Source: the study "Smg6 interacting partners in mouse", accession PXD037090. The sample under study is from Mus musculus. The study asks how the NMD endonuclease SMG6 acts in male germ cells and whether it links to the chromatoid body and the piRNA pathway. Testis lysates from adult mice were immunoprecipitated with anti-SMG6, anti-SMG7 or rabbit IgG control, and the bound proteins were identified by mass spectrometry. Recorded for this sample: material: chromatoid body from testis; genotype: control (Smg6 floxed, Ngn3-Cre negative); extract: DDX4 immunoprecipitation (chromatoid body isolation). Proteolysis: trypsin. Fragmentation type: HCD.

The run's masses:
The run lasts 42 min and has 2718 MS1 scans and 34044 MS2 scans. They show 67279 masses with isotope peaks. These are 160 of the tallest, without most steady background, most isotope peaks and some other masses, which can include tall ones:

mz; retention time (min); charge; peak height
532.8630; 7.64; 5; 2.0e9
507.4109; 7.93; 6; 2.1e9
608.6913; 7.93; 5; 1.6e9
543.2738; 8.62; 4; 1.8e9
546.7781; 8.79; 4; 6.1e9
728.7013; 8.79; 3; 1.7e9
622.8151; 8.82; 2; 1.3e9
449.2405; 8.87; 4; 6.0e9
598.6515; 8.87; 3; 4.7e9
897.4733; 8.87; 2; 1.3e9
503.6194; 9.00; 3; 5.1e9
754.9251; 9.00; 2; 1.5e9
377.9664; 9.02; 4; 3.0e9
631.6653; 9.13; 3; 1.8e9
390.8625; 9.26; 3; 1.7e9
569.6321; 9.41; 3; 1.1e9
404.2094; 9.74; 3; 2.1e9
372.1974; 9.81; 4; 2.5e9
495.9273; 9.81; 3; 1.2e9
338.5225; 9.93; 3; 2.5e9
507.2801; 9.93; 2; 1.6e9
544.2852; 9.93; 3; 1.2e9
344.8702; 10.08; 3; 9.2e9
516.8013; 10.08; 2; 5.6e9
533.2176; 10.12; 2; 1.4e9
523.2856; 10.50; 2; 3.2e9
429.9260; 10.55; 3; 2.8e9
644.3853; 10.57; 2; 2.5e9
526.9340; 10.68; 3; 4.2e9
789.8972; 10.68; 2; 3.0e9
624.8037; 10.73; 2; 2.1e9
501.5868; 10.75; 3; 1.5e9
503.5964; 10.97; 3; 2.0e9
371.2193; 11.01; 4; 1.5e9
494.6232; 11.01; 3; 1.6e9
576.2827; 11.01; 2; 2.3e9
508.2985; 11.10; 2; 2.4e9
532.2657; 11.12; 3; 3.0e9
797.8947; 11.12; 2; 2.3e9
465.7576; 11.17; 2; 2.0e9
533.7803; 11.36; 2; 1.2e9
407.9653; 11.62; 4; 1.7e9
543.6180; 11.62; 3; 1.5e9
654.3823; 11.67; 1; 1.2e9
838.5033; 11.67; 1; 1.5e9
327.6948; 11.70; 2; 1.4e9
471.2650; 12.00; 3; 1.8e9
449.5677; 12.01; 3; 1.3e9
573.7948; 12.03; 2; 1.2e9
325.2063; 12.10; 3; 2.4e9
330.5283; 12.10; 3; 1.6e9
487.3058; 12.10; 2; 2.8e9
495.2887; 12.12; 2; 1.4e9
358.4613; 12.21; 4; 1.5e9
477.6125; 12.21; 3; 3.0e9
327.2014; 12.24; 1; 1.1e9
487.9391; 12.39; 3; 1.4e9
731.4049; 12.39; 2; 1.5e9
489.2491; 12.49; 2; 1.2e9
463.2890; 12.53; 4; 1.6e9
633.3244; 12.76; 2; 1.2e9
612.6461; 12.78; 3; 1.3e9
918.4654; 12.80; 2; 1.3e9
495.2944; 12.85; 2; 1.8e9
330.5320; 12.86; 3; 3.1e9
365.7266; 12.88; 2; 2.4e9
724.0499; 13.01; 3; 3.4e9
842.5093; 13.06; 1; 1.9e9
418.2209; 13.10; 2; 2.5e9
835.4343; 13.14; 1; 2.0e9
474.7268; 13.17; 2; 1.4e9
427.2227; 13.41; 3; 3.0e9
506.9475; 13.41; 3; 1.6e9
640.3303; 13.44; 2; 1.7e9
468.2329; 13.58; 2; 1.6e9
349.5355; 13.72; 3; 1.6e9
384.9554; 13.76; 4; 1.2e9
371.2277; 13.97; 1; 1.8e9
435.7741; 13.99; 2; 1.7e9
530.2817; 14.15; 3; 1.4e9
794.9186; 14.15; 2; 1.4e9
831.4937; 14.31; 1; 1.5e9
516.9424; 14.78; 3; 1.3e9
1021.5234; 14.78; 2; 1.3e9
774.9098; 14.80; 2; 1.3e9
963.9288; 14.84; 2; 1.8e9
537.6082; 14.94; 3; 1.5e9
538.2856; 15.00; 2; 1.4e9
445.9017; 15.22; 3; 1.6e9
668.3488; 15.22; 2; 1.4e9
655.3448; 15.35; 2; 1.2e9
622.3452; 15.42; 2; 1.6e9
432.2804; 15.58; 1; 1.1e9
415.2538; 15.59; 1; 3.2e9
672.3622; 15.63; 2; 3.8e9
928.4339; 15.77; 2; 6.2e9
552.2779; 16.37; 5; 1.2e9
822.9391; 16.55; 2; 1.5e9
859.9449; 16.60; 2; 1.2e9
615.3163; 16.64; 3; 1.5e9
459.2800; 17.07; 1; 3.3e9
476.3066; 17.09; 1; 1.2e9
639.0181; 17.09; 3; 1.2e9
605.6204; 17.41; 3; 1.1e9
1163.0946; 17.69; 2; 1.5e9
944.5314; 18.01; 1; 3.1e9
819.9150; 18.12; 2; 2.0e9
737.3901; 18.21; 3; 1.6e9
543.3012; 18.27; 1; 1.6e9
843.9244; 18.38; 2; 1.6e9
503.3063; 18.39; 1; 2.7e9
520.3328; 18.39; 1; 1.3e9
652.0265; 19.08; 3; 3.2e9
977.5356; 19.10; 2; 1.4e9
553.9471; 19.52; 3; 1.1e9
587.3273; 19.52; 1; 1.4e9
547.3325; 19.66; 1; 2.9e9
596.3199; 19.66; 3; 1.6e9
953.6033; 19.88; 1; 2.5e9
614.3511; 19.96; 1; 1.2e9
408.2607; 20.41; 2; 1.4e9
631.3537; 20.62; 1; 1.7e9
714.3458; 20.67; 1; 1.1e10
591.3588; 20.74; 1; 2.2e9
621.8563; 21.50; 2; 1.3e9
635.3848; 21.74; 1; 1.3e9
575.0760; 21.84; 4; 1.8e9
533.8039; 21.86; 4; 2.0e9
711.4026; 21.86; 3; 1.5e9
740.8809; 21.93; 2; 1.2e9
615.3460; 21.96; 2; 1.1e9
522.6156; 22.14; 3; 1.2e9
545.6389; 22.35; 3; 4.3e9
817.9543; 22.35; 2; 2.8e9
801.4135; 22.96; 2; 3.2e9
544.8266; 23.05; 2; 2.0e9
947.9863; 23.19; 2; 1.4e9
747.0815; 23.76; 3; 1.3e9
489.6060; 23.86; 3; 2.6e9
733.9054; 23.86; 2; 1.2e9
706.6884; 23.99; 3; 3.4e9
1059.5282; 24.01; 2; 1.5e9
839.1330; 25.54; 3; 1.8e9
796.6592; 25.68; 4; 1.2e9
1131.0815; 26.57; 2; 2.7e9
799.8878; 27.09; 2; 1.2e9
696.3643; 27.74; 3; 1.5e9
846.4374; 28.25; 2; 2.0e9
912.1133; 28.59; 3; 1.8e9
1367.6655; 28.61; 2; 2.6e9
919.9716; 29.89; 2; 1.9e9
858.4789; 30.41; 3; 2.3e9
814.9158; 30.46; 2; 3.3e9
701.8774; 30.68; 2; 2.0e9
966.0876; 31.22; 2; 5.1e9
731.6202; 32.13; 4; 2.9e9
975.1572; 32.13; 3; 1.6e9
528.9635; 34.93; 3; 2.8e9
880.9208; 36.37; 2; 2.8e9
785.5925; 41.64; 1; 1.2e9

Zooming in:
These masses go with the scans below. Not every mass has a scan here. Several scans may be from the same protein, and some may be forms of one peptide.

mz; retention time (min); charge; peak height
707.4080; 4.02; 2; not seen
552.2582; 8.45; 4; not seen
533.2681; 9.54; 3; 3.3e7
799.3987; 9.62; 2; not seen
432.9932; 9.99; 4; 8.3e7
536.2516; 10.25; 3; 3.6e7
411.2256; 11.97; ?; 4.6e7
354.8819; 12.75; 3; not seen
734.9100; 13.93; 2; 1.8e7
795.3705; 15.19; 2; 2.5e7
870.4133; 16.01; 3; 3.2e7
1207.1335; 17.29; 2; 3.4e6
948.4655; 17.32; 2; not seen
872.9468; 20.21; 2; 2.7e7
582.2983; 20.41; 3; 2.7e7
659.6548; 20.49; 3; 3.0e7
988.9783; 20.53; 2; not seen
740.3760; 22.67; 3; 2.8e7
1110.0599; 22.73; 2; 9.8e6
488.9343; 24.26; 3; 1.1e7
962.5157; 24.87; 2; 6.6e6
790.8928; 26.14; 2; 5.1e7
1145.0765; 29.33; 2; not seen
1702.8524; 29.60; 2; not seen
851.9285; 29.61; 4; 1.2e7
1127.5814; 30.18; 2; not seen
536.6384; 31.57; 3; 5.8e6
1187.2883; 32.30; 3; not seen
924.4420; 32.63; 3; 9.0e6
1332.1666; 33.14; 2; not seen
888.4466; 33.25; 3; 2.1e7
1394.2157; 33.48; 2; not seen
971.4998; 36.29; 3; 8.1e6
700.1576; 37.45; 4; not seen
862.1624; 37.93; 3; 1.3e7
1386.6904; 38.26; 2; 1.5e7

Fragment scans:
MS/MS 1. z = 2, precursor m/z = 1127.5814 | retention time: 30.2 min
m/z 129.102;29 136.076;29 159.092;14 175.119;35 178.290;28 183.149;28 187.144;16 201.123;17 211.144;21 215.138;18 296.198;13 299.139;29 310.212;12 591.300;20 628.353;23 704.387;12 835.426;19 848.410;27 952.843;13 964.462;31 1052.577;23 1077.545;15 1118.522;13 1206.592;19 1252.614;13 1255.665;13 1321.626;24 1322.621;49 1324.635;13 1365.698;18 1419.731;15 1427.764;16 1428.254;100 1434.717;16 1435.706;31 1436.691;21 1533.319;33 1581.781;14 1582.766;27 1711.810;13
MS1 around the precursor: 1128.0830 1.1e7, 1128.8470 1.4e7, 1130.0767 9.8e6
Marked peaks: no ion series assigned
Best hit: no confident match

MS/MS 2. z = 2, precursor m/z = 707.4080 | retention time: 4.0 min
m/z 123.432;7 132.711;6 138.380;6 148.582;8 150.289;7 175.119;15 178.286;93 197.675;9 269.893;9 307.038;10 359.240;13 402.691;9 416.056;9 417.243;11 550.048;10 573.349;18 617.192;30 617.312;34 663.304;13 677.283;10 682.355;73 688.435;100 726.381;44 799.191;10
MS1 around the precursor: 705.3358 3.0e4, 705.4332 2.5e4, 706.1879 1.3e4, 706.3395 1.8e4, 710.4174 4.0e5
Marked peaks: no ion series assigned
Best hit: unassigned

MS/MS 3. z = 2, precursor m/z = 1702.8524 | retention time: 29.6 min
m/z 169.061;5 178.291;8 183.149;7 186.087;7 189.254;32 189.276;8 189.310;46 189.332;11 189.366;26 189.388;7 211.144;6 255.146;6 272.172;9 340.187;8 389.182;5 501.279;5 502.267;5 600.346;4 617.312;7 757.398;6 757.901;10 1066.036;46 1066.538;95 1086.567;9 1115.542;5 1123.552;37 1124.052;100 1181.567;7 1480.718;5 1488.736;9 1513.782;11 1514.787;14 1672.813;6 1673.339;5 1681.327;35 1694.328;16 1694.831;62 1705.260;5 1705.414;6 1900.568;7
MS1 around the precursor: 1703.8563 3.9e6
Marked peaks: [(1066.54, "y18^2+ 13C"), (1694.83, "p-NH3^2+ 13C"), (1066.04, "y18^2+"), (1123.55, "y19^2+"), (1694.33, "p-NH3^2+"), (1514.79, "y13 13C"), (1513.78, "y13"), (1086.57, "y9"), (272.17, "y2"), (255.15, "y2-NH3"), (501.28, "y4"), (502.27, "internal PQYI"), (389.18, "internal PQY"), (600.35, "y5")]
Best hit: TTQVPQYILDDFIQNDRAAEC(cam)NIVVTQPR
Confidence: 90%

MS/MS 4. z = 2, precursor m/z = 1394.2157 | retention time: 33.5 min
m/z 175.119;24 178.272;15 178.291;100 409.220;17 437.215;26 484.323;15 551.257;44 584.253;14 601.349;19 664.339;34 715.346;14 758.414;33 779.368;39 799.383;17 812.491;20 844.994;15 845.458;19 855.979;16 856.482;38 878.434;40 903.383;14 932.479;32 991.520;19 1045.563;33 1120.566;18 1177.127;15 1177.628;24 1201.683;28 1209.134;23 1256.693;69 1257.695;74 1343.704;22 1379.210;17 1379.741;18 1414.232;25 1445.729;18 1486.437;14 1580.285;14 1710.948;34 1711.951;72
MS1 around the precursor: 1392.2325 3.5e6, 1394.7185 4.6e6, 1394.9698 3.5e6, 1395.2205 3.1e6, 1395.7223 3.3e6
Marked peaks: [(1257.70, "y11 13C"), (1256.69, "y11"), (1710.95, "y15"), (175.12, "y1"), (855.98, "y15^2+"), (484.32, "y4"), (715.35, "b7-H2O")]
Best hit: SATLC(cam)SLPSC(cam)PPFIPLNFEATPIVR
Confidence: 60%

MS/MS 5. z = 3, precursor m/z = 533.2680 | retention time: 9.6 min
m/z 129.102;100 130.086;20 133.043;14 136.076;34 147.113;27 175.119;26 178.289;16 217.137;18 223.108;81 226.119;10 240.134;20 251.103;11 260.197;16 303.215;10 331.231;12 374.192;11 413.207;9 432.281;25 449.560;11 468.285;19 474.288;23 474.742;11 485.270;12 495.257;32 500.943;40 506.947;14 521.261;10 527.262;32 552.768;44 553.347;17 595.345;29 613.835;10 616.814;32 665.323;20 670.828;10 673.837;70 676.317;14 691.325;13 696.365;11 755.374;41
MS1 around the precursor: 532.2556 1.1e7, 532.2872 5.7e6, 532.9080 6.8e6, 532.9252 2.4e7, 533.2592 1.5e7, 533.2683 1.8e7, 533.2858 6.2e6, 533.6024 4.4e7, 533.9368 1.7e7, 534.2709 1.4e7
Marked peaks: [(129.10, "y1-H2O"), (755.37, "y6"), (136.08, "imm Y"), (527.26, "p-H2O^3+"), (595.35, "y5"), (147.11, "y1"), (432.28, "y4"), (240.13, "b2-H2O"), (130.09, "y1-NH3"), (260.20, "y2"), (133.04, "imm C(cam)"), (331.23, "y3"), (696.37, "b7-H2O"), (670.83, "y12^2+"), (413.21, "b8-H2O^2+")]
Best hit: EKAKADAEC(cam)YTALK
Confidence: 99%

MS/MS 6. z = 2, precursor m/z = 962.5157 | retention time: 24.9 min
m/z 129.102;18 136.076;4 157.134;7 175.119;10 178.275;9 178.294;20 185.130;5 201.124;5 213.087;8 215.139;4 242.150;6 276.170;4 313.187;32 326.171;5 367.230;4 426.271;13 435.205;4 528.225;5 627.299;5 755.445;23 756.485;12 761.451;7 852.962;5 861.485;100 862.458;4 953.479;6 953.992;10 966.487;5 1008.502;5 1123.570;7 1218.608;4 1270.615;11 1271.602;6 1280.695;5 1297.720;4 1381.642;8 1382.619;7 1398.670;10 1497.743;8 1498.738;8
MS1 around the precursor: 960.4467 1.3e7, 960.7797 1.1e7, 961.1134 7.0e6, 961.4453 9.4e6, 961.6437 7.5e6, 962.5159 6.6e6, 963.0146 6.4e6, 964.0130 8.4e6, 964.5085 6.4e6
Marked peaks: [(313.19, "b3"), (129.10, "y1-H2O"), (426.27, "b4"), (1270.62, "y10"), (1398.67, "y11"), (1498.74, "y12 13C"), (1381.64, "y11-NH3"), (1497.74, "y12"), (157.13, "a2"), (761.45, "y6"), (627.30, "y10-NH3^2+"), (185.13, "b2")]
Best hit: ALQLVQFDC(cam)SPELFKK at M+1
Confidence: 90%

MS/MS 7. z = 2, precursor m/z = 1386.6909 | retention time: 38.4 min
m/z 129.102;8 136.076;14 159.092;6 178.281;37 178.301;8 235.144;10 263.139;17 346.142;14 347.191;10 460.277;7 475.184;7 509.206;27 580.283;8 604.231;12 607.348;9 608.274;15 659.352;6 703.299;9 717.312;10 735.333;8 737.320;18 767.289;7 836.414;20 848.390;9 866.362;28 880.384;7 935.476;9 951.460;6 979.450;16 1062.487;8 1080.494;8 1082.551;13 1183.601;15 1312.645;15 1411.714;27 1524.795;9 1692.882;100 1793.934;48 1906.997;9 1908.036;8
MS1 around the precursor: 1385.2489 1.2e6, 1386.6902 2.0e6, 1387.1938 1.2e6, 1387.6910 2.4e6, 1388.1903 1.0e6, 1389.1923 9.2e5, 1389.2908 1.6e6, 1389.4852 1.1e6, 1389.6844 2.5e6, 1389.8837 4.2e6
Marked peaks: [(1692.88, "y15"), (1793.93, "y16"), (866.36, "b7"), (1411.71, "y12"), (509.21, "b4"), (836.41, "y7"), (737.32, "b6"), (263.14, "b2"), (979.45, "b8"), (1312.65, "y11"), (608.27, "b5"), (1183.60, "y10"), (136.08, "imm Y"), (346.14, "internal VMD"), (1082.55, "y9"), (347.19, "y3"), (235.14, "a2"), (935.48, "y8"), (607.35, "y5"), (1524.80, "y13"), (1080.49, "b9"), (1062.49, "b9-H2O"), (580.28, "a5"), (129.10, "y1-H2O"), (460.28, "y4"), (475.18, "internal MDVE")]
Best hit: YVMDVEEITPAIVETFVNDFLAEK
Confidence: 99%

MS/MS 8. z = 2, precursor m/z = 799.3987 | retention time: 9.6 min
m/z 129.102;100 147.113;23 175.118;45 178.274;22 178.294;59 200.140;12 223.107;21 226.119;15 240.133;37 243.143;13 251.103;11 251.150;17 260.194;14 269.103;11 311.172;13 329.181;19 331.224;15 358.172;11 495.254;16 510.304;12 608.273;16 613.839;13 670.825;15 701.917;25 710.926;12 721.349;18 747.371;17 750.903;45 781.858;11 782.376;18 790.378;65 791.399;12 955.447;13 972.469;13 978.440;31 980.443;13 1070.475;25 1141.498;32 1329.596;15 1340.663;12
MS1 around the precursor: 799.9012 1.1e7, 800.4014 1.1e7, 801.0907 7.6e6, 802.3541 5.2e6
The same neutral mass as scan 5, in a different charge state and at about the same time. The peaks in common include that scan's y1, y2 and y12^2+.
Marked peaks: [(129.10, "y1-H2O"), (790.38, "p-H2O^2+"), (240.13, "b2-H2O"), (1141.50, "y10"), (1070.48, "y9"), (147.11, "y1"), (329.18, "b3"), (670.83, "y12^2+"), (260.19, "y2"), (311.17, "b3-H2O"), (955.45, "y8"), (510.30, "b5-H2O"), (1340.66, "y12")]
Best hit: EKAKADAEC(cam)YTALK
Confidence: 99%

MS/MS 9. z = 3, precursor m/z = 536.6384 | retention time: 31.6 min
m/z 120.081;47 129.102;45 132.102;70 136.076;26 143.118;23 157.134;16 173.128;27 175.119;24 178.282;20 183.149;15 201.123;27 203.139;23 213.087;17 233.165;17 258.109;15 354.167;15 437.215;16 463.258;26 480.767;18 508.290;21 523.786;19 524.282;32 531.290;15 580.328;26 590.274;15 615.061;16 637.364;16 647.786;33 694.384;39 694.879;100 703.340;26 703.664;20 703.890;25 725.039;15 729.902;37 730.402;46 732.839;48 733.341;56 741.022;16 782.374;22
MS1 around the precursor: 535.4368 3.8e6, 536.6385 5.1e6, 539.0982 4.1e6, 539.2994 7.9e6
Marked peaks: [(694.88, "b12-NH3^2+"), (132.10, "y1"), (730.40, "b13-NH3^2+"), (694.38, "b12-H2O^2+"), (729.90, "b13-H2O^2+"), (524.28, "b9-NH3^2+"), (580.33, "b10-H2O^2+"), (203.14, "y2"), (523.79, "b9-H2O^2+"), (637.36, "b11-NH3^2+"), (258.11, "b2"), (354.17, "b3-NH3")]
Best hit: QELVTKIDHILDAL
Confidence: 60%

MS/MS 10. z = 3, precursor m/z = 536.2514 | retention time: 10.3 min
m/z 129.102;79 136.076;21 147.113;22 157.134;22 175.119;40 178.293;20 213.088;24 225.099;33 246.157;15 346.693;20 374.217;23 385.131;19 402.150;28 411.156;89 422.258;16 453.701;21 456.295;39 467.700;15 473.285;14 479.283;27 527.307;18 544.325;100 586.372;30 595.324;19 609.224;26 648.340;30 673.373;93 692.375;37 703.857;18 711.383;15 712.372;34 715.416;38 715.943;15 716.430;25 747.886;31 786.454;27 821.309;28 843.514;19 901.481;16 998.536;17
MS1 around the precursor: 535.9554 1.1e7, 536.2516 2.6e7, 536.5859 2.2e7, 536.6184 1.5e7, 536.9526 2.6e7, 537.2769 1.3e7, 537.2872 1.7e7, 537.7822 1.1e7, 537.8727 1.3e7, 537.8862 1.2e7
Marked peaks: [(544.33, "y5"), (673.37, "y6"), (411.16, "b7^2+"), (175.12, "y1"), (225.10, "b2"), (821.31, "b7"), (402.15, "b7-H2O^2+"), (786.45, "y7"), (609.22, "b5"), (213.09, "internal PD"), (374.22, "y3"), (385.13, "b3"), (998.54, "y9"), (901.48, "y8"), (467.70, "b8^2+"), (246.16, "y2")]
Best hit: SHC(cam)HSPDIEGLQAR
Confidence: 99%

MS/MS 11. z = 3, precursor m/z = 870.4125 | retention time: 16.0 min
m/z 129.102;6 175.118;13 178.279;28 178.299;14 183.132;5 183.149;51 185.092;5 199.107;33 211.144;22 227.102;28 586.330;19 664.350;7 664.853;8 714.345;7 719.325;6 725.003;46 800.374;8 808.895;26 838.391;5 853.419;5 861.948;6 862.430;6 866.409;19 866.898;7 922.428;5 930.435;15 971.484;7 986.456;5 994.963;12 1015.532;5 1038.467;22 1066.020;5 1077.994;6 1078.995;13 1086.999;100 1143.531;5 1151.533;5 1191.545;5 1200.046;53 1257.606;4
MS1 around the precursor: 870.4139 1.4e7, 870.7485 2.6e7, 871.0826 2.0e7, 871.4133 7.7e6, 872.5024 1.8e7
Marked peaks: [(1087.00, "y20^2+"), (1200.05, "y22^2+"), (183.15, "a2"), (199.11, "internal PE-CO"), (227.10, "internal PE"), (808.90, "y15^2+"), (1038.47, "y19^2+"), (211.14, "b2"), (866.41, "y16^2+"), (586.33, "y6"), (930.44, "y17^2+"), (175.12, "y1"), (994.96, "y18^2+"), (800.37, "y15-NH3^2+"), (664.85, "y13^2+ 13C"), (971.48, "y10"), (664.35, "y13^2+"), (1077.99, "y20-H2O^2+"), (986.46, "y18-NH3^2+"), (1151.53, "y21^2+"), (185.09, "internal PS"), (1191.55, "y22-NH3^2+")]
Best hit: PLPEPSEQDC(cam)ESLRAGQEPSVGAR
Confidence: 99%

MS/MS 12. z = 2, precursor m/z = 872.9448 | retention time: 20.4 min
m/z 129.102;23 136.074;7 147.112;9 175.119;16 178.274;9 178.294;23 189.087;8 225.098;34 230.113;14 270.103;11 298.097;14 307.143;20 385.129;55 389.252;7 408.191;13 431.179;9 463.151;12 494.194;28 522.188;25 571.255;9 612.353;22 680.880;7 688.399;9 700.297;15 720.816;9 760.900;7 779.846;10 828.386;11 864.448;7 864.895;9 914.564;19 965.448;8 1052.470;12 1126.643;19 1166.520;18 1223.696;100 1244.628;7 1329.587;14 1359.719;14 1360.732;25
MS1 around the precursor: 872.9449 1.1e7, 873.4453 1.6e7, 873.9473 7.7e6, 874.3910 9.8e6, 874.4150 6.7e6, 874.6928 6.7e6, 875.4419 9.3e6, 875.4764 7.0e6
Marked peaks: [(1223.70, "y11"), (385.13, "b3"), (225.10, "b2"), (494.19, "a4"), (522.19, "b4"), (612.35, "y11^2+"), (1126.64, "y10"), (914.56, "y8"), (175.12, "y1"), (298.10, "internal HC(cam)"), (270.10, "internal HC(cam)-CO"), (688.40, "y6"), (680.88, "y12^2+"), (760.90, "y13^2+"), (389.25, "y3")]
Best hit: SHC(cam)HPPDLLGLETLR
Confidence: 99%

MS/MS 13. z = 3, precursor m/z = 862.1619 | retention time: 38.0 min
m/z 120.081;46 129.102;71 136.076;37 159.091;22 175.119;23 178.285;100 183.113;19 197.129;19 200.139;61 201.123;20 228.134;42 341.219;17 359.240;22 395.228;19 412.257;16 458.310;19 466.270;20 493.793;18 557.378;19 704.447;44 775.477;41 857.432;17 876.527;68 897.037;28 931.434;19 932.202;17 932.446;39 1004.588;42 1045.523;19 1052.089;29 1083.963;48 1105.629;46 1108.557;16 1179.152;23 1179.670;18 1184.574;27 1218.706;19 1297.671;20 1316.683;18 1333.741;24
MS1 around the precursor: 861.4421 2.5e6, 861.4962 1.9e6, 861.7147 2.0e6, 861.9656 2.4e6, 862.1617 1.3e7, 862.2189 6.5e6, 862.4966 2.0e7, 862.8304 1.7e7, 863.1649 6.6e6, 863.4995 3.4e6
Marked peaks: [(876.53, "y8"), (200.14, "a2"), (120.08, "imm F"), (1105.63, "y10"), (704.45, "y6"), (1004.59, "y9"), (228.13, "b2"), (775.48, "y7"), (1333.74, "y12"), (175.12, "y1"), (359.24, "y3"), (466.27, "b5-NH3"), (1218.71, "y11"), (458.31, "y4"), (395.23, "b4-NH3"), (557.38, "y5"), (493.79, "y9-H2O^2+"), (341.22, "b3"), (412.26, "b4")]
Best hit: QVLAAIVEKEAVDLTQTAFVVIAR
Confidence: 99%

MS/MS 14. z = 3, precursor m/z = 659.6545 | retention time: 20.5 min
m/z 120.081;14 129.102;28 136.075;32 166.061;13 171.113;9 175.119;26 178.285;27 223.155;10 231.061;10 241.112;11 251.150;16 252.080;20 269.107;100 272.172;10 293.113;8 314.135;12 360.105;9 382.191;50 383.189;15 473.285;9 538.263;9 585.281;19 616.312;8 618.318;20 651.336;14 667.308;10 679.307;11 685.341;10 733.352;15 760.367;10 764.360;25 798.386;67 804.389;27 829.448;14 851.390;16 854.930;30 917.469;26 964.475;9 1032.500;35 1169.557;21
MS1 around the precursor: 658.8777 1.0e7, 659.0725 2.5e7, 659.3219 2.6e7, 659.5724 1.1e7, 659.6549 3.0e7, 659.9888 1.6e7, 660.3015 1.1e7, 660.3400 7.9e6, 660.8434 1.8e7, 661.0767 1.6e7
Marked peaks: [(269.11, "b2"), (798.39, "y14^2+"), (382.19, "b3"), (1032.50, "y9"), (854.93, "y15^2+"), (804.39, "y7"), (917.47, "y8"), (175.12, "y1"), (1169.56, "y10"), (618.32, "y5"), (585.28, "y10^2+"), (251.15, "internal HL"), (733.35, "y6"), (314.14, "internal PES"), (679.31, "internal PESLHD"), (241.11, "a2"), (223.16, "internal HL-CO"), (685.34, "y12^2+")]
Best hit: MHLPESLHDLADNETVR
Confidence: 99%

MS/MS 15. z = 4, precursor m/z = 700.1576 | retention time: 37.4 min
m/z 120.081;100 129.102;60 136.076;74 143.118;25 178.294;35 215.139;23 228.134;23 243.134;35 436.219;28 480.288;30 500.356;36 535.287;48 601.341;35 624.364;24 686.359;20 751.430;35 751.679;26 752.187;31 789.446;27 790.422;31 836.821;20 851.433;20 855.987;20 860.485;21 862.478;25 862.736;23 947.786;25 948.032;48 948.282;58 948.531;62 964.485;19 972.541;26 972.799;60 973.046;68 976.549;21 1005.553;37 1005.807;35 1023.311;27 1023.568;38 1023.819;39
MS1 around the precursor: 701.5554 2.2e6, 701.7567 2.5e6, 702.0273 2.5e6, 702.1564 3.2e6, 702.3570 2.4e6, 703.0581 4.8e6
Marked peaks: [(120.08, "imm F"), (500.36, "y4"), (243.13, "b2"), (215.14, "a2"), (855.99, "b15^2+")]
Best hit: ELLPVKKFEAEILEAISSNSVVIIR
Confidence: 60%

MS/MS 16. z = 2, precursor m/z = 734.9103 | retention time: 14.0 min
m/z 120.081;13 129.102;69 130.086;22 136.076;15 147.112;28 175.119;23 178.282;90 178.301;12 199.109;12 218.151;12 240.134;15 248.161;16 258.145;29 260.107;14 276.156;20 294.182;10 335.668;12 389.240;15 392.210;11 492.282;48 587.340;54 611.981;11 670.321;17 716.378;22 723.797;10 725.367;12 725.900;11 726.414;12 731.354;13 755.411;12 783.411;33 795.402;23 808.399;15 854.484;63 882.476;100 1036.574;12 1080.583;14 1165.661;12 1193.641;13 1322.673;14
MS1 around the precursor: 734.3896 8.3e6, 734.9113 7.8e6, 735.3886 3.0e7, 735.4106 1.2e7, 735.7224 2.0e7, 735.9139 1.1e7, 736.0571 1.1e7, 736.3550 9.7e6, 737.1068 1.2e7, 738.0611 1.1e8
Marked peaks: [(882.48, "b7"), (129.10, "y1-H2O"), (854.48, "a7"), (587.34, "y5"), (783.41, "b6"), (258.15, "y2-H2O"), (147.11, "y1"), (130.09, "y1-NH3"), (276.16, "y2"), (670.32, "b5"), (389.24, "y3"), (1080.58, "b9"), (755.41, "a6"), (725.90, "p-H2O^2+"), (392.21, "b6^2+")]
Best hit: RQQEQLVPTLEK
Confidence: 99%

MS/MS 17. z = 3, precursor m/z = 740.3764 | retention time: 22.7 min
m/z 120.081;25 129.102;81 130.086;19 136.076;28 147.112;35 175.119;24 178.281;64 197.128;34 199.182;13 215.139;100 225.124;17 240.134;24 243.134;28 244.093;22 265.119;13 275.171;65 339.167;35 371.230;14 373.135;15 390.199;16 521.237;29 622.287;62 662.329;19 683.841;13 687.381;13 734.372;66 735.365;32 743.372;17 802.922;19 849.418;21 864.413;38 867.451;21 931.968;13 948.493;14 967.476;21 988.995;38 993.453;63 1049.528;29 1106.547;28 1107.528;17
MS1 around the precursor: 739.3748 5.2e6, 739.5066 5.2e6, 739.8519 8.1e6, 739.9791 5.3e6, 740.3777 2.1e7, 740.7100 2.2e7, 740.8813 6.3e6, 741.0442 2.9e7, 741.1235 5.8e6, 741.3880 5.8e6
Marked peaks: [(215.14, "a2"), (129.10, "y1-H2O"), (734.37, "p-H2O^3+"), (275.17, "y3"), (993.45, "y9"), (622.29, "y6"), (989.00, "y17^2+"), (864.41, "y8"), (339.17, "b3-H2O"), (147.11, "y1"), (735.37, "y7"), (521.24, "y5"), (243.13, "b2"), (1106.55, "y10"), (244.09, "internal NE"), (867.45, "y15^2+"), (967.48, "b8-H2O"), (130.09, "y1-NH3"), (802.92, "y14^2+"), (225.12, "b2-H2O"), (390.20, "y4"), (373.14, "internal NEE"), (371.23, "internal EKL"), (931.97, "y16^2+")]
Best hit: ELNEEKLEKLEEITMDGAK
Confidence: 99%

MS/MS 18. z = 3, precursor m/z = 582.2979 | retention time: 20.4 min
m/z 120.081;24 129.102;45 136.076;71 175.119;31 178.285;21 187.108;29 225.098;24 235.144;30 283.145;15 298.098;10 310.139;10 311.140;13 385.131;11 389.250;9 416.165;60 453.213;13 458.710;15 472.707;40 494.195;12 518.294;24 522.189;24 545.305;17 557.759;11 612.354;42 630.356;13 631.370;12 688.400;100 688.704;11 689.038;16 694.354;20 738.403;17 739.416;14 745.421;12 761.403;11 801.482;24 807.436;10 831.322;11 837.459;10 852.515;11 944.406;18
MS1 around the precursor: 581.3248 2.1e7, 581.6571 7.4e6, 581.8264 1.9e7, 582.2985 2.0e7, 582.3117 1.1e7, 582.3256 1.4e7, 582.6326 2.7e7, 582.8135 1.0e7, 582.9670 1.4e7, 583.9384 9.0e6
Same neutral mass as scan 12, at another charge and at about the same time. Recurring here: that scan's b2, b3, b4, y1, y3, y6 and y11^2+.
Marked peaks: [(688.40, "y6"), (416.17, "b7^2+"), (612.35, "y11^2+"), (472.71, "b8^2+"), (175.12, "y1"), (518.29, "y4"), (522.19, "b4"), (801.48, "y7"), (225.10, "b2"), (944.41, "b8"), (494.20, "a4"), (557.76, "b10^2+"), (831.32, "b7"), (385.13, "b3"), (310.14, "internal PPD"), (298.10, "internal HC(cam)"), (389.25, "y3")]
Best hit: SHC(cam)HPPDLLGLETLR
Confidence: 99%

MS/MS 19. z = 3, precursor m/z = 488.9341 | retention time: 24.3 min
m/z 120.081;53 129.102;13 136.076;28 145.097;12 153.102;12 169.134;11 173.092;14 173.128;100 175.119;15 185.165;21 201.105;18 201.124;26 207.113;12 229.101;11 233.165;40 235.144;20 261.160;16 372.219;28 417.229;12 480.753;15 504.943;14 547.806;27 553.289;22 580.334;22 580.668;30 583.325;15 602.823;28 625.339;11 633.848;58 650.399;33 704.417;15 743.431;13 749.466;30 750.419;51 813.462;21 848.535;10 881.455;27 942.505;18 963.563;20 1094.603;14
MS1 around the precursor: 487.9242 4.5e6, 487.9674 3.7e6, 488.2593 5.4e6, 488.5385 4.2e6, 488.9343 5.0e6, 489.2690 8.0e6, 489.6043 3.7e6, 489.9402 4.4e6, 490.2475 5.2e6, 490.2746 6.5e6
Marked peaks: [(120.08, "imm F"), (233.17, "a2"), (602.82, "y9^2+"), (136.08, "imm Y"), (553.29, "y8^2+"), (813.46, "y6"), (942.51, "y7"), (261.16, "b2"), (129.10, "y1-H2O")]
Best hit: FLVYESFLYRK
Confidence: 90%
Probably co-isolated: TVTAMDVVYALKR, 3+, precursor 489.61. Ions: y1 175.12, b2 201.12, y5 650.40, y6 749.47, y7 848.54, y8 963.56, y9 1094.60

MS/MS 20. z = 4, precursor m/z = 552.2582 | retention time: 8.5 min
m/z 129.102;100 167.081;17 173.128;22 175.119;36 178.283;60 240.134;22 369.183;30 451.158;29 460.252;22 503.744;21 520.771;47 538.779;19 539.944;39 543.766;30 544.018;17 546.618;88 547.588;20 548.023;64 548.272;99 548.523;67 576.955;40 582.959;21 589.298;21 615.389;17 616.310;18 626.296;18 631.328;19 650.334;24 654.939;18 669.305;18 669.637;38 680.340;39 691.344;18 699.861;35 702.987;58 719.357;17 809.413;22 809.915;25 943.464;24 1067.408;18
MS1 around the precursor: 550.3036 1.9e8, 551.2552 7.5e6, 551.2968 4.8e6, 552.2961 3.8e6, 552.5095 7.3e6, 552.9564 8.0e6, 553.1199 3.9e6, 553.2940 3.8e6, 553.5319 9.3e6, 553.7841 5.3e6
Marked peaks: [(702.99, "y17^3+"), (520.77, "y9^2+"), (175.12, "y1"), (460.25, "y4"), (173.13, "a2"), (589.30, "y5"), (626.30, "y15^3+")]
Best hit: VTEMRDHC(cam)HPPEKEGLDR
Confidence: 90%

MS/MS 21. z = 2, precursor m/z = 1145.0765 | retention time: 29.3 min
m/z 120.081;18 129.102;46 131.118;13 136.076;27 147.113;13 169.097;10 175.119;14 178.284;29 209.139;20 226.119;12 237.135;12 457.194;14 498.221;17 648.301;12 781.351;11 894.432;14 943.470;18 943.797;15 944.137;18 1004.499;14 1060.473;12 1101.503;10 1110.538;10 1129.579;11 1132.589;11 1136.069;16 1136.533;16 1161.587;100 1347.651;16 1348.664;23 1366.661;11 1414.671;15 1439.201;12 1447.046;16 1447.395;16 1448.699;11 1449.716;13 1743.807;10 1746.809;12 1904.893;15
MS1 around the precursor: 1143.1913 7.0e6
Marked peaks: [(1161.59, "y10"), (1348.66, "y11 13C"), (120.08, "imm F"), (1136.07, "p-H2O^2+"), (1347.65, "y11"), (1904.89, "y16"), (457.19, "internal PTEE"), (175.12, "y1"), (894.43, "y7"), (1448.70, "y12"), (781.35, "y6"), (1110.54, "b10-H2O")]
Best hit: ILGTPTEETWPGILSNEEFR
Confidence: 90%

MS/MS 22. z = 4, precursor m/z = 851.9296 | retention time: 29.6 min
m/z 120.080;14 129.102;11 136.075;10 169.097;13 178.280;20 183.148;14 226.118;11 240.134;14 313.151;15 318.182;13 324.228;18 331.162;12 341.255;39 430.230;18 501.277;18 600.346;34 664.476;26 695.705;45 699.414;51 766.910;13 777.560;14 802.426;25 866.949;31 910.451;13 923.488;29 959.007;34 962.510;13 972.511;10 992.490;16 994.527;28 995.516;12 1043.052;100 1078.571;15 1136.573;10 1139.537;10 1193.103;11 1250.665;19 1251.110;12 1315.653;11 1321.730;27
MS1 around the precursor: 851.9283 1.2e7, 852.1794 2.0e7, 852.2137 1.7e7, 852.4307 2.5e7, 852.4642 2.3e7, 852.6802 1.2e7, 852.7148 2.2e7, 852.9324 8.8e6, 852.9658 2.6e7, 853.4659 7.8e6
Marked peaks: [(699.41, "y6"), (600.35, "y5"), (501.28, "y4"), (430.23, "b4"), (313.15, "b3-H2O"), (120.08, "imm F"), (331.16, "b3"), (136.08, "imm Y")]
Best hit: TTQVPQYILDDFIQNDRAAEC(cam)NIVVTQPR
Confidence: 60%

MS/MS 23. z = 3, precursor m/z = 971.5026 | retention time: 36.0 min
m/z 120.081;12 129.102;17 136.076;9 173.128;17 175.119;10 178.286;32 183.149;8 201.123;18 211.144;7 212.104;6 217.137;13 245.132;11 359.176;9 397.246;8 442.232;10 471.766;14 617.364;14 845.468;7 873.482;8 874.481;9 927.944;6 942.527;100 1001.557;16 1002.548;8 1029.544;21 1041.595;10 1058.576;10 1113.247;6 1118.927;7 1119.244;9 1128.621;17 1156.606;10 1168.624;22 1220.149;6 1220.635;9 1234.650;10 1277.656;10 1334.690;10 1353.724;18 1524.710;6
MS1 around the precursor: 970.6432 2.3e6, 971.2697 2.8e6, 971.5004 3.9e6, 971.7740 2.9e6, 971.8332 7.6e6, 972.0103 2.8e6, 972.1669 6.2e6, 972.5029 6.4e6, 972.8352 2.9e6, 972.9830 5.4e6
Marked peaks: [(942.53, "y8"), (1168.62, "y20^2+"), (201.12, "internal LS"), (1128.62, "y10"), (173.13, "internal LS-CO"), (1001.56, "y17^2+"), (617.36, "y5"), (471.77, "y8^2+"), (217.14, "a2"), (120.08, "imm F"), (245.13, "b2"), (1277.66, "y22^2+"), (1058.58, "y18^2+"), (175.12, "y1"), (1041.60, "y9"), (1334.69, "y23^2+"), (136.08, "imm Y"), (359.18, "b3"), (397.25, "internal LSVP"), (183.15, "internal PL-CO"), (845.47, "y7"), (211.14, "internal PL"), (212.10, "internal NP"), (1524.71, "b13"), (927.94, "b16-NH3^2+")]
Best hit: MLNSMGYNPNRVFFLSVPLDSILER
Confidence: 99%

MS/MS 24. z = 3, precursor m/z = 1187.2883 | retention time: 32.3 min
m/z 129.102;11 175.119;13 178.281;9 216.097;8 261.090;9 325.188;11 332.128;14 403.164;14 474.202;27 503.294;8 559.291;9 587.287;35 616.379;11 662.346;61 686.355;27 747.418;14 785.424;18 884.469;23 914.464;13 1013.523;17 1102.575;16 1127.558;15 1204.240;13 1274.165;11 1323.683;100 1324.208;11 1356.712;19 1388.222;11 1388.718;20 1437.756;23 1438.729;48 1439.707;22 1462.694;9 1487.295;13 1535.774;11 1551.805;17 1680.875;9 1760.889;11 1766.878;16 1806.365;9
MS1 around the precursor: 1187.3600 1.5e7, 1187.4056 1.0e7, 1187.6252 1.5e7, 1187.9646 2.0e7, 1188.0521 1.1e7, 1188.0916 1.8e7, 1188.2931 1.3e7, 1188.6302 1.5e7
Marked peaks: [(1323.68, "y11"), (662.35, "y11^2+"), (1438.73, "y12"), (587.29, "b6"), (474.20, "b5"), (686.36, "b7"), (1437.76, "y25^2+"), (884.47, "y7"), (1388.72, "y24^2+ 13C"), (1356.71, "b13"), (785.42, "b8"), (1551.81, "y13"), (1013.52, "b10"), (1766.88, "y15"), (1102.58, "y19^2+"), (1127.56, "y9"), (332.13, "internal AME"), (403.16, "b4"), (747.42, "y6"), (914.46, "b9"), (1487.30, "y26^2+"), (175.12, "y1"), (325.19, "internal PNI"), (1388.22, "y24^2+"), (1274.17, "b24^2+"), (616.38, "y5"), (559.29, "a6"), (1680.88, "b16"), (261.09, "internal ME"), (503.29, "y4"), (216.10, "internal SQ")]
Best hit: AAMEALVVEVSKQPNIISQLDPVNEHMLNTIR
Confidence: 99%

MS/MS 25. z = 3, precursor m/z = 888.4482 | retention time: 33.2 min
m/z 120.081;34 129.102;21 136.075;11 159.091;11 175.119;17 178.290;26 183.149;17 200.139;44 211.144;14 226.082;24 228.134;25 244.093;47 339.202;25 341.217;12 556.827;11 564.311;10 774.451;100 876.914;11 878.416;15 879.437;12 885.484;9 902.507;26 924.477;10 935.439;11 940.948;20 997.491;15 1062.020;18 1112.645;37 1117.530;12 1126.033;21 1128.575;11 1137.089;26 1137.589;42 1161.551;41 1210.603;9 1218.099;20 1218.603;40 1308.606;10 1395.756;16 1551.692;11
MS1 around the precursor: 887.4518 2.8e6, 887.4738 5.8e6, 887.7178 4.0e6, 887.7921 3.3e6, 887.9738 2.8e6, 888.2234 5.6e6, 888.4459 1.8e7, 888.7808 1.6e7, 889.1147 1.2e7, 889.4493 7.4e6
Marked peaks: [(774.45, "y6"), (244.09, "b2"), (200.14, "internal NL-CO"), (1137.59, "y19^2+ 13C"), (1112.65, "y9"), (120.08, "imm F"), (902.51, "y7"), (1137.09, "y19^2+"), (339.20, "y5^2+"), (228.13, "internal NL"), (226.08, "b2-H2O"), (175.12, "y1"), (183.15, "internal PL-CO"), (1395.76, "y12"), (211.14, "internal PL"), (1551.69, "b13"), (159.09, "imm W"), (935.44, "b8-H2O"), (556.83, "y9^2+"), (1128.58, "y19-NH3^2+"), (564.31, "y4"), (924.48, "y15^2+"), (885.48, "y7-NH3")]
Best hit: ENFPNLTHWEGPEPLQPLEFLR
Confidence: 90%

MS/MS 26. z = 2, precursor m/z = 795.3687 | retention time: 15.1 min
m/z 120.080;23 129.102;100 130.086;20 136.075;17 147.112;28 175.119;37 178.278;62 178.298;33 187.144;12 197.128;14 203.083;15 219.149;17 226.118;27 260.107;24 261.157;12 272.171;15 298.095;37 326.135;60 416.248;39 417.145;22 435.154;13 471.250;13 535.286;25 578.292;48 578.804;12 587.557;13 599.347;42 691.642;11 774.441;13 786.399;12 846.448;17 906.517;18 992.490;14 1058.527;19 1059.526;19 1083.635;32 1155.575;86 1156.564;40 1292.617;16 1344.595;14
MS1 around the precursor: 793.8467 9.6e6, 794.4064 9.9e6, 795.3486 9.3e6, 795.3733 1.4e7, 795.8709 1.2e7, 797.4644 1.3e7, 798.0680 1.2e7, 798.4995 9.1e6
Marked peaks: [(1155.58, "y11"), (578.29, "y11^2+"), (175.12, "y1"), (298.10, "b2"), (417.15, "b3-H2O"), (1059.53, "y10 13C"), (1058.53, "y10"), (846.45, "y8"), (471.25, "y4-NH3"), (435.15, "b3")]
Best hit: HC(cam)HPPDMGGLEALR
Confidence: 90%

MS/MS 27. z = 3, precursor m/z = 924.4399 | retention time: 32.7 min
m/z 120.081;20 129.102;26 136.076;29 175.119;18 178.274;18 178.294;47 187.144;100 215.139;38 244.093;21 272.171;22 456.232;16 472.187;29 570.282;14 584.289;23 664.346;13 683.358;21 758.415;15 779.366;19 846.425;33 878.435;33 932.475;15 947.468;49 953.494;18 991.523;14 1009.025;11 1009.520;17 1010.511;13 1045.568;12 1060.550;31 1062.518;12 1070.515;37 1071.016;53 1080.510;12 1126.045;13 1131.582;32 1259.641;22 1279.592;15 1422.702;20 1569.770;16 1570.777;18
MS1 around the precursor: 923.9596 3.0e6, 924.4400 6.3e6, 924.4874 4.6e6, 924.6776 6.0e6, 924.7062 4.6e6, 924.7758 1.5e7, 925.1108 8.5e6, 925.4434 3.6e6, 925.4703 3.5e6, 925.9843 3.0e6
Marked peaks: [(187.14, "a2"), (1071.02, "y18^2+ 13C"), (947.47, "y8"), (215.14, "b2"), (1070.52, "y18^2+"), (846.43, "y7"), (1131.58, "y10"), (1060.55, "y9"), (472.19, "internal PC(cam)VD"), (136.08, "imm Y"), (584.29, "y5"), (1259.64, "y11"), (244.09, "internal DQ"), (683.36, "y6"), (120.08, "imm F"), (1422.70, "y12"), (1570.78, "y13 13C"), (175.12, "y1"), (456.23, "y4"), (1569.77, "y13"), (1126.05, "y19-NH3^2+")]
Best hit: TISSDQPC(cam)VDVFYQALTYVQSGHR
Confidence: 99%

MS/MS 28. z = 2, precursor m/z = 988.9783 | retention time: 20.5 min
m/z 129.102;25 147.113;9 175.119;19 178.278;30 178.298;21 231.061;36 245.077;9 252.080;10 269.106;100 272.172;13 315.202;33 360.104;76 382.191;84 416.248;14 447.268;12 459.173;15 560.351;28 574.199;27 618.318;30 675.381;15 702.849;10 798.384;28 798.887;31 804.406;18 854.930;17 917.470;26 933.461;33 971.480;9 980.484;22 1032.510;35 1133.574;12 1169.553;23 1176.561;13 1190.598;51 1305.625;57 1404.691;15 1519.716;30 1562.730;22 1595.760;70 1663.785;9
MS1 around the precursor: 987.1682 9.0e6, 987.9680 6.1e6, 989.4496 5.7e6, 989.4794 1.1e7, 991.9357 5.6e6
The same neutral mass as scan 14, in a different charge state and at about the same time. Recurring here: that scan's b2, b3, y1, y5, y8, y10, y14^2+ and y15^2+.
Marked peaks: [(269.11, "b2"), (382.19, "b3"), (1595.76, "y14"), (798.89, "y14^2+ 13C"), (618.32, "y5"), (798.38, "y14^2+"), (917.47, "y8"), (1169.55, "y10"), (175.12, "y1"), (854.93, "y15^2+")]
Best hit: MHLPESLHDLADNETVR
Confidence: 90%

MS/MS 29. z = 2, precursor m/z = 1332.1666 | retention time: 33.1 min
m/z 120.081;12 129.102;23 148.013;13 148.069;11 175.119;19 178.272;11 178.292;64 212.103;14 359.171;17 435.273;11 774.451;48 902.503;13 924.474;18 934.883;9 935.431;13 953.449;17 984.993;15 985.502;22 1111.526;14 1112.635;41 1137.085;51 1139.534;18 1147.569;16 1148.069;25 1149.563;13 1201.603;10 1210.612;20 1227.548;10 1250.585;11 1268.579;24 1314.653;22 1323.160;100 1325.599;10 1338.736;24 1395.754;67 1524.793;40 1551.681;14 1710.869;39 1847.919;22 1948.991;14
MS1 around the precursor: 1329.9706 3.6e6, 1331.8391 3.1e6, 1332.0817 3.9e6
Same neutral mass as scan 25, in a different charge state and at about the same time. Shared peaks include scan 25's b13, y1, y6, y7, y9, y12, y15^2+ and y19^2+.
Marked peaks: [(1323.16, "p-H2O^2+"), (1395.75, "y12"), (1137.09, "y19^2+"), (774.45, "y6"), (1112.64, "y9"), (1524.79, "y13"), (1710.87, "y14"), (1338.74, "y11"), (1268.58, "b10"), (1847.92, "y15"), (1210.61, "y20^2+"), (175.12, "y1"), (924.47, "y15^2+"), (1139.53, "b9"), (359.17, "internal NFP"), (953.45, "b8"), (1111.53, "a9"), (1948.99, "y16"), (1551.68, "b13"), (212.10, "internal PN"), (902.50, "y7"), (935.43, "b8-H2O"), (120.08, "imm F"), (435.27, "y3"), (1325.60, "b11"), (1201.60, "y20-H2O^2+")]
Best hit: ENFPNLTHWEGPEPLQPLEFLR
Confidence: 99%

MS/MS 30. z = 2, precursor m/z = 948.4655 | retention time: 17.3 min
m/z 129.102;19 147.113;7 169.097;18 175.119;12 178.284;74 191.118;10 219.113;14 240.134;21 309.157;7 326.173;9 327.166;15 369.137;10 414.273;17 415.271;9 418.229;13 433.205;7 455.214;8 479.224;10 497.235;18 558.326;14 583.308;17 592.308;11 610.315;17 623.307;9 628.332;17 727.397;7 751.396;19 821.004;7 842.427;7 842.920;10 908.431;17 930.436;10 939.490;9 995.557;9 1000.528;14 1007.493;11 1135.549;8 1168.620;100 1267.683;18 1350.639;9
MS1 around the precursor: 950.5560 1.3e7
Marked peaks: [(908.43, "y8"), (219.11, "b2"), (175.12, "y1"), (1007.49, "y9"), (191.12, "a2"), (1350.64, "y12"), (1135.55, "y10"), (433.21, "b4")]
Best hit: AFVDLTNQVSC(cam)SGDVKR
Confidence: 90%

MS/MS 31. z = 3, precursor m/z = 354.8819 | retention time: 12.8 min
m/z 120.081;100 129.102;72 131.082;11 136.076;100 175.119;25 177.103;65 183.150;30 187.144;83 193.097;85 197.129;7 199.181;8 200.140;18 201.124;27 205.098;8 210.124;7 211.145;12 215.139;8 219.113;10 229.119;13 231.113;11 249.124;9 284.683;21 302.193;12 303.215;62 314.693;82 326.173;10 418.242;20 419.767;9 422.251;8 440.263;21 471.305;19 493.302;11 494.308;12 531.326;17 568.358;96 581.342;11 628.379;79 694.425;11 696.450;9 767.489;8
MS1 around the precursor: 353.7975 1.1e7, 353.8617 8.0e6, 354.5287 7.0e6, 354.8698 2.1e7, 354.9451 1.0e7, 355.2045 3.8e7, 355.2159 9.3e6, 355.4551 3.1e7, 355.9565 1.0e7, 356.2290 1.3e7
Marked peaks: [(129.10, "y1-H2O"), (302.19, "y8^3+"), (494.31, "y4"), (131.08, "a2"), (694.43, "y6"), (581.34, "y5")]
Best hit: GTPLISPHIK
Confidence: 90%

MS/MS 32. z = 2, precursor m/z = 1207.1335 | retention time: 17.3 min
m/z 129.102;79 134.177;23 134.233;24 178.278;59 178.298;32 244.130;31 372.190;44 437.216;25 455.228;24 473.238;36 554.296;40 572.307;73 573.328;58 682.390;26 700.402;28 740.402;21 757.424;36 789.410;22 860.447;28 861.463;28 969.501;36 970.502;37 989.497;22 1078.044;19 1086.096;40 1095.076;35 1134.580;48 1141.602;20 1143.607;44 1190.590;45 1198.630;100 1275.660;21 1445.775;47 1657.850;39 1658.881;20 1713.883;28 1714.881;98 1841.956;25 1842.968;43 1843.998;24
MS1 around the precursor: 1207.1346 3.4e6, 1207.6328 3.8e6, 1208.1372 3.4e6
Marked peaks: [(1198.63, "p-NH3^2+"), (129.10, "y1-H2O"), (572.31, "b6"), (573.33, "y5"), (1134.58, "y22-NH3^2+"), (372.19, "b4"), (1842.97, "y18 13C"), (554.30, "b6-H2O"), (970.50, "b10 13C"), (473.24, "b5"), (969.50, "b10"), (757.42, "b8"), (244.13, "internal DK"), (1713.88, "y17"), (700.40, "b7"), (860.45, "y8"), (682.39, "b7-H2O"), (1841.96, "y18"), (455.23, "b5-H2O"), (989.50, "y9"), (789.41, "y7"), (740.40, "b8-NH3")]
Best hit: GADKTVKGPDGLTALEATDNQAIK
Confidence: 90%

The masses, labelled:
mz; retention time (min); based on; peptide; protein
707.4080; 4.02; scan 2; unlabelled; -
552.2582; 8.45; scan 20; VTEMRDHC(cam)HPPEKEGLDR; Flywch1
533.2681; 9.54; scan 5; EKAKADAEC(cam)YTALK; Erlin2
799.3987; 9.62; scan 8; EKAKADAEC(cam)YTALK; Erlin2
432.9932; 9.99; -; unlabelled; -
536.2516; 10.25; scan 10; SHC(cam)HSPDIEGLQAR; Flywch1
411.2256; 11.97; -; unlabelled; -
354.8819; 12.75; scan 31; GTPLISPHIK; Fasn
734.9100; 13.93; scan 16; RQQEQLVPTLEK; Fasn
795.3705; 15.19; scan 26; HC(cam)HPPDMGGLEALR; Flywch1
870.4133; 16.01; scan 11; PLPEPSEQDC(cam)ESLRAGQEPSVGAR; Flywch1
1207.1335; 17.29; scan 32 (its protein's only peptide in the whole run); GADKTVKGPDGLTALEATDNQAIK; Mtpn (rests on one peptide)
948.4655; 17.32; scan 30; AFVDLTNQVSC(cam)SGDVKR; Pgm3
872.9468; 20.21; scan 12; SHC(cam)HPPDLLGLETLR; Flywch1
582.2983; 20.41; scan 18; SHC(cam)HPPDLLGLETLR; Flywch1
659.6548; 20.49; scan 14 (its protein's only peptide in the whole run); MHLPESLHDLADNETVR; Syngr4 (rests on one peptide)
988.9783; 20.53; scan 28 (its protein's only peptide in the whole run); MHLPESLHDLADNETVR; Syngr4 (rests on one peptide)
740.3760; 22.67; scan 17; ELNEEKLEKLEEITMDGAK; Nop56
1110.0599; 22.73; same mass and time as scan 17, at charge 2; ELNEEKLEKLEEITMDGAK; Nop56
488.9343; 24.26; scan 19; FLVYESFLYRK; Flywch1
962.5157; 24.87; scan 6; ALQLVQFDC(cam)SPELFKK at M+1; Pias4
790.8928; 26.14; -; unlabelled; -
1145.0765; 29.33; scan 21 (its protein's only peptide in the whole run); ILGTPTEETWPGILSNEEFR; Cdk16 (rests on one peptide)
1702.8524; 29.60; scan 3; TTQVPQYILDDFIQNDRAAEC(cam)NIVVTQPR; Dhx9
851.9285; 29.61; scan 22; TTQVPQYILDDFIQNDRAAEC(cam)NIVVTQPR (uncertain); Dhx9, if the peptide is right
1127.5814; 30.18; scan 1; unlabelled; -
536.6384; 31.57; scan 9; QELVTKIDHILDAL (uncertain); Rpn1, if the peptide is right
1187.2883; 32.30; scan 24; AAMEALVVEVSKQPNIISQLDPVNEHMLNTIR; Dhx9
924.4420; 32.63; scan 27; TISSDQPC(cam)VDVFYQALTYVQSGHR; Ak8
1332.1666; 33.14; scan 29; ENFPNLTHWEGPEPLQPLEFLR; Flywch1
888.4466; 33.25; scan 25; ENFPNLTHWEGPEPLQPLEFLR; Flywch1
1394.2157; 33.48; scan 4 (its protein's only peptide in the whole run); SATLC(cam)SLPSC(cam)PPFIPLNFEATPIVR (uncertain); Efl1, if the peptide is right (rests on one peptide)
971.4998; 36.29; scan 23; MLNSMGYNPNRVFFLSVPLDSILER; Ak8
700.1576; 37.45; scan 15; ELLPVKKFEAEILEAISSNSVVIIR (uncertain); Dhx9, if the peptide is right
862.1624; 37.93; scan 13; QVLAAIVEKEAVDLTQTAFVVIAR; Pgm3
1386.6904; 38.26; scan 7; YVMDVEEITPAIVETFVNDFLAEK; Nxn

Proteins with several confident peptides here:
- Scans 3 and 24: 2 peptides of ATP-dependent RNA helicase A (Dhx9, O70133). These scans cover residues 420-448 and 1106-1137 of its 1380 residues. Scans 15 and 22 may belong here too.
- Scans 10, 11, 12, 18, 19, 20, 25, 26 and 29: 7 peptides of FLYWCH-type zinc finger-containing protein 1 (Flywch1, Q8CI03). These scans cover residues 2-25, 142-159, 290-303, 457-471, 546-559, 562-583 and 590-600 of its 673 residues.
- Scans 13 and 30: 2 peptides of Phosphoacetylglucosamine mutase (Pgm3, Q9CYR6). These scans cover residues 104-127 and 190-206 of its 542 residues.
- Scans 16 and 31: 2 peptides of Fatty acid synthase (Fasn, P19096). These scans cover residues 826-835 and 1106-1117 of its 2504 residues.
- Scans 23 and 27: 2 peptides of Adenylate kinase 8 (Ak8, Q32M07). These scans cover residues 239-262 and 364-388 of its 479 residues.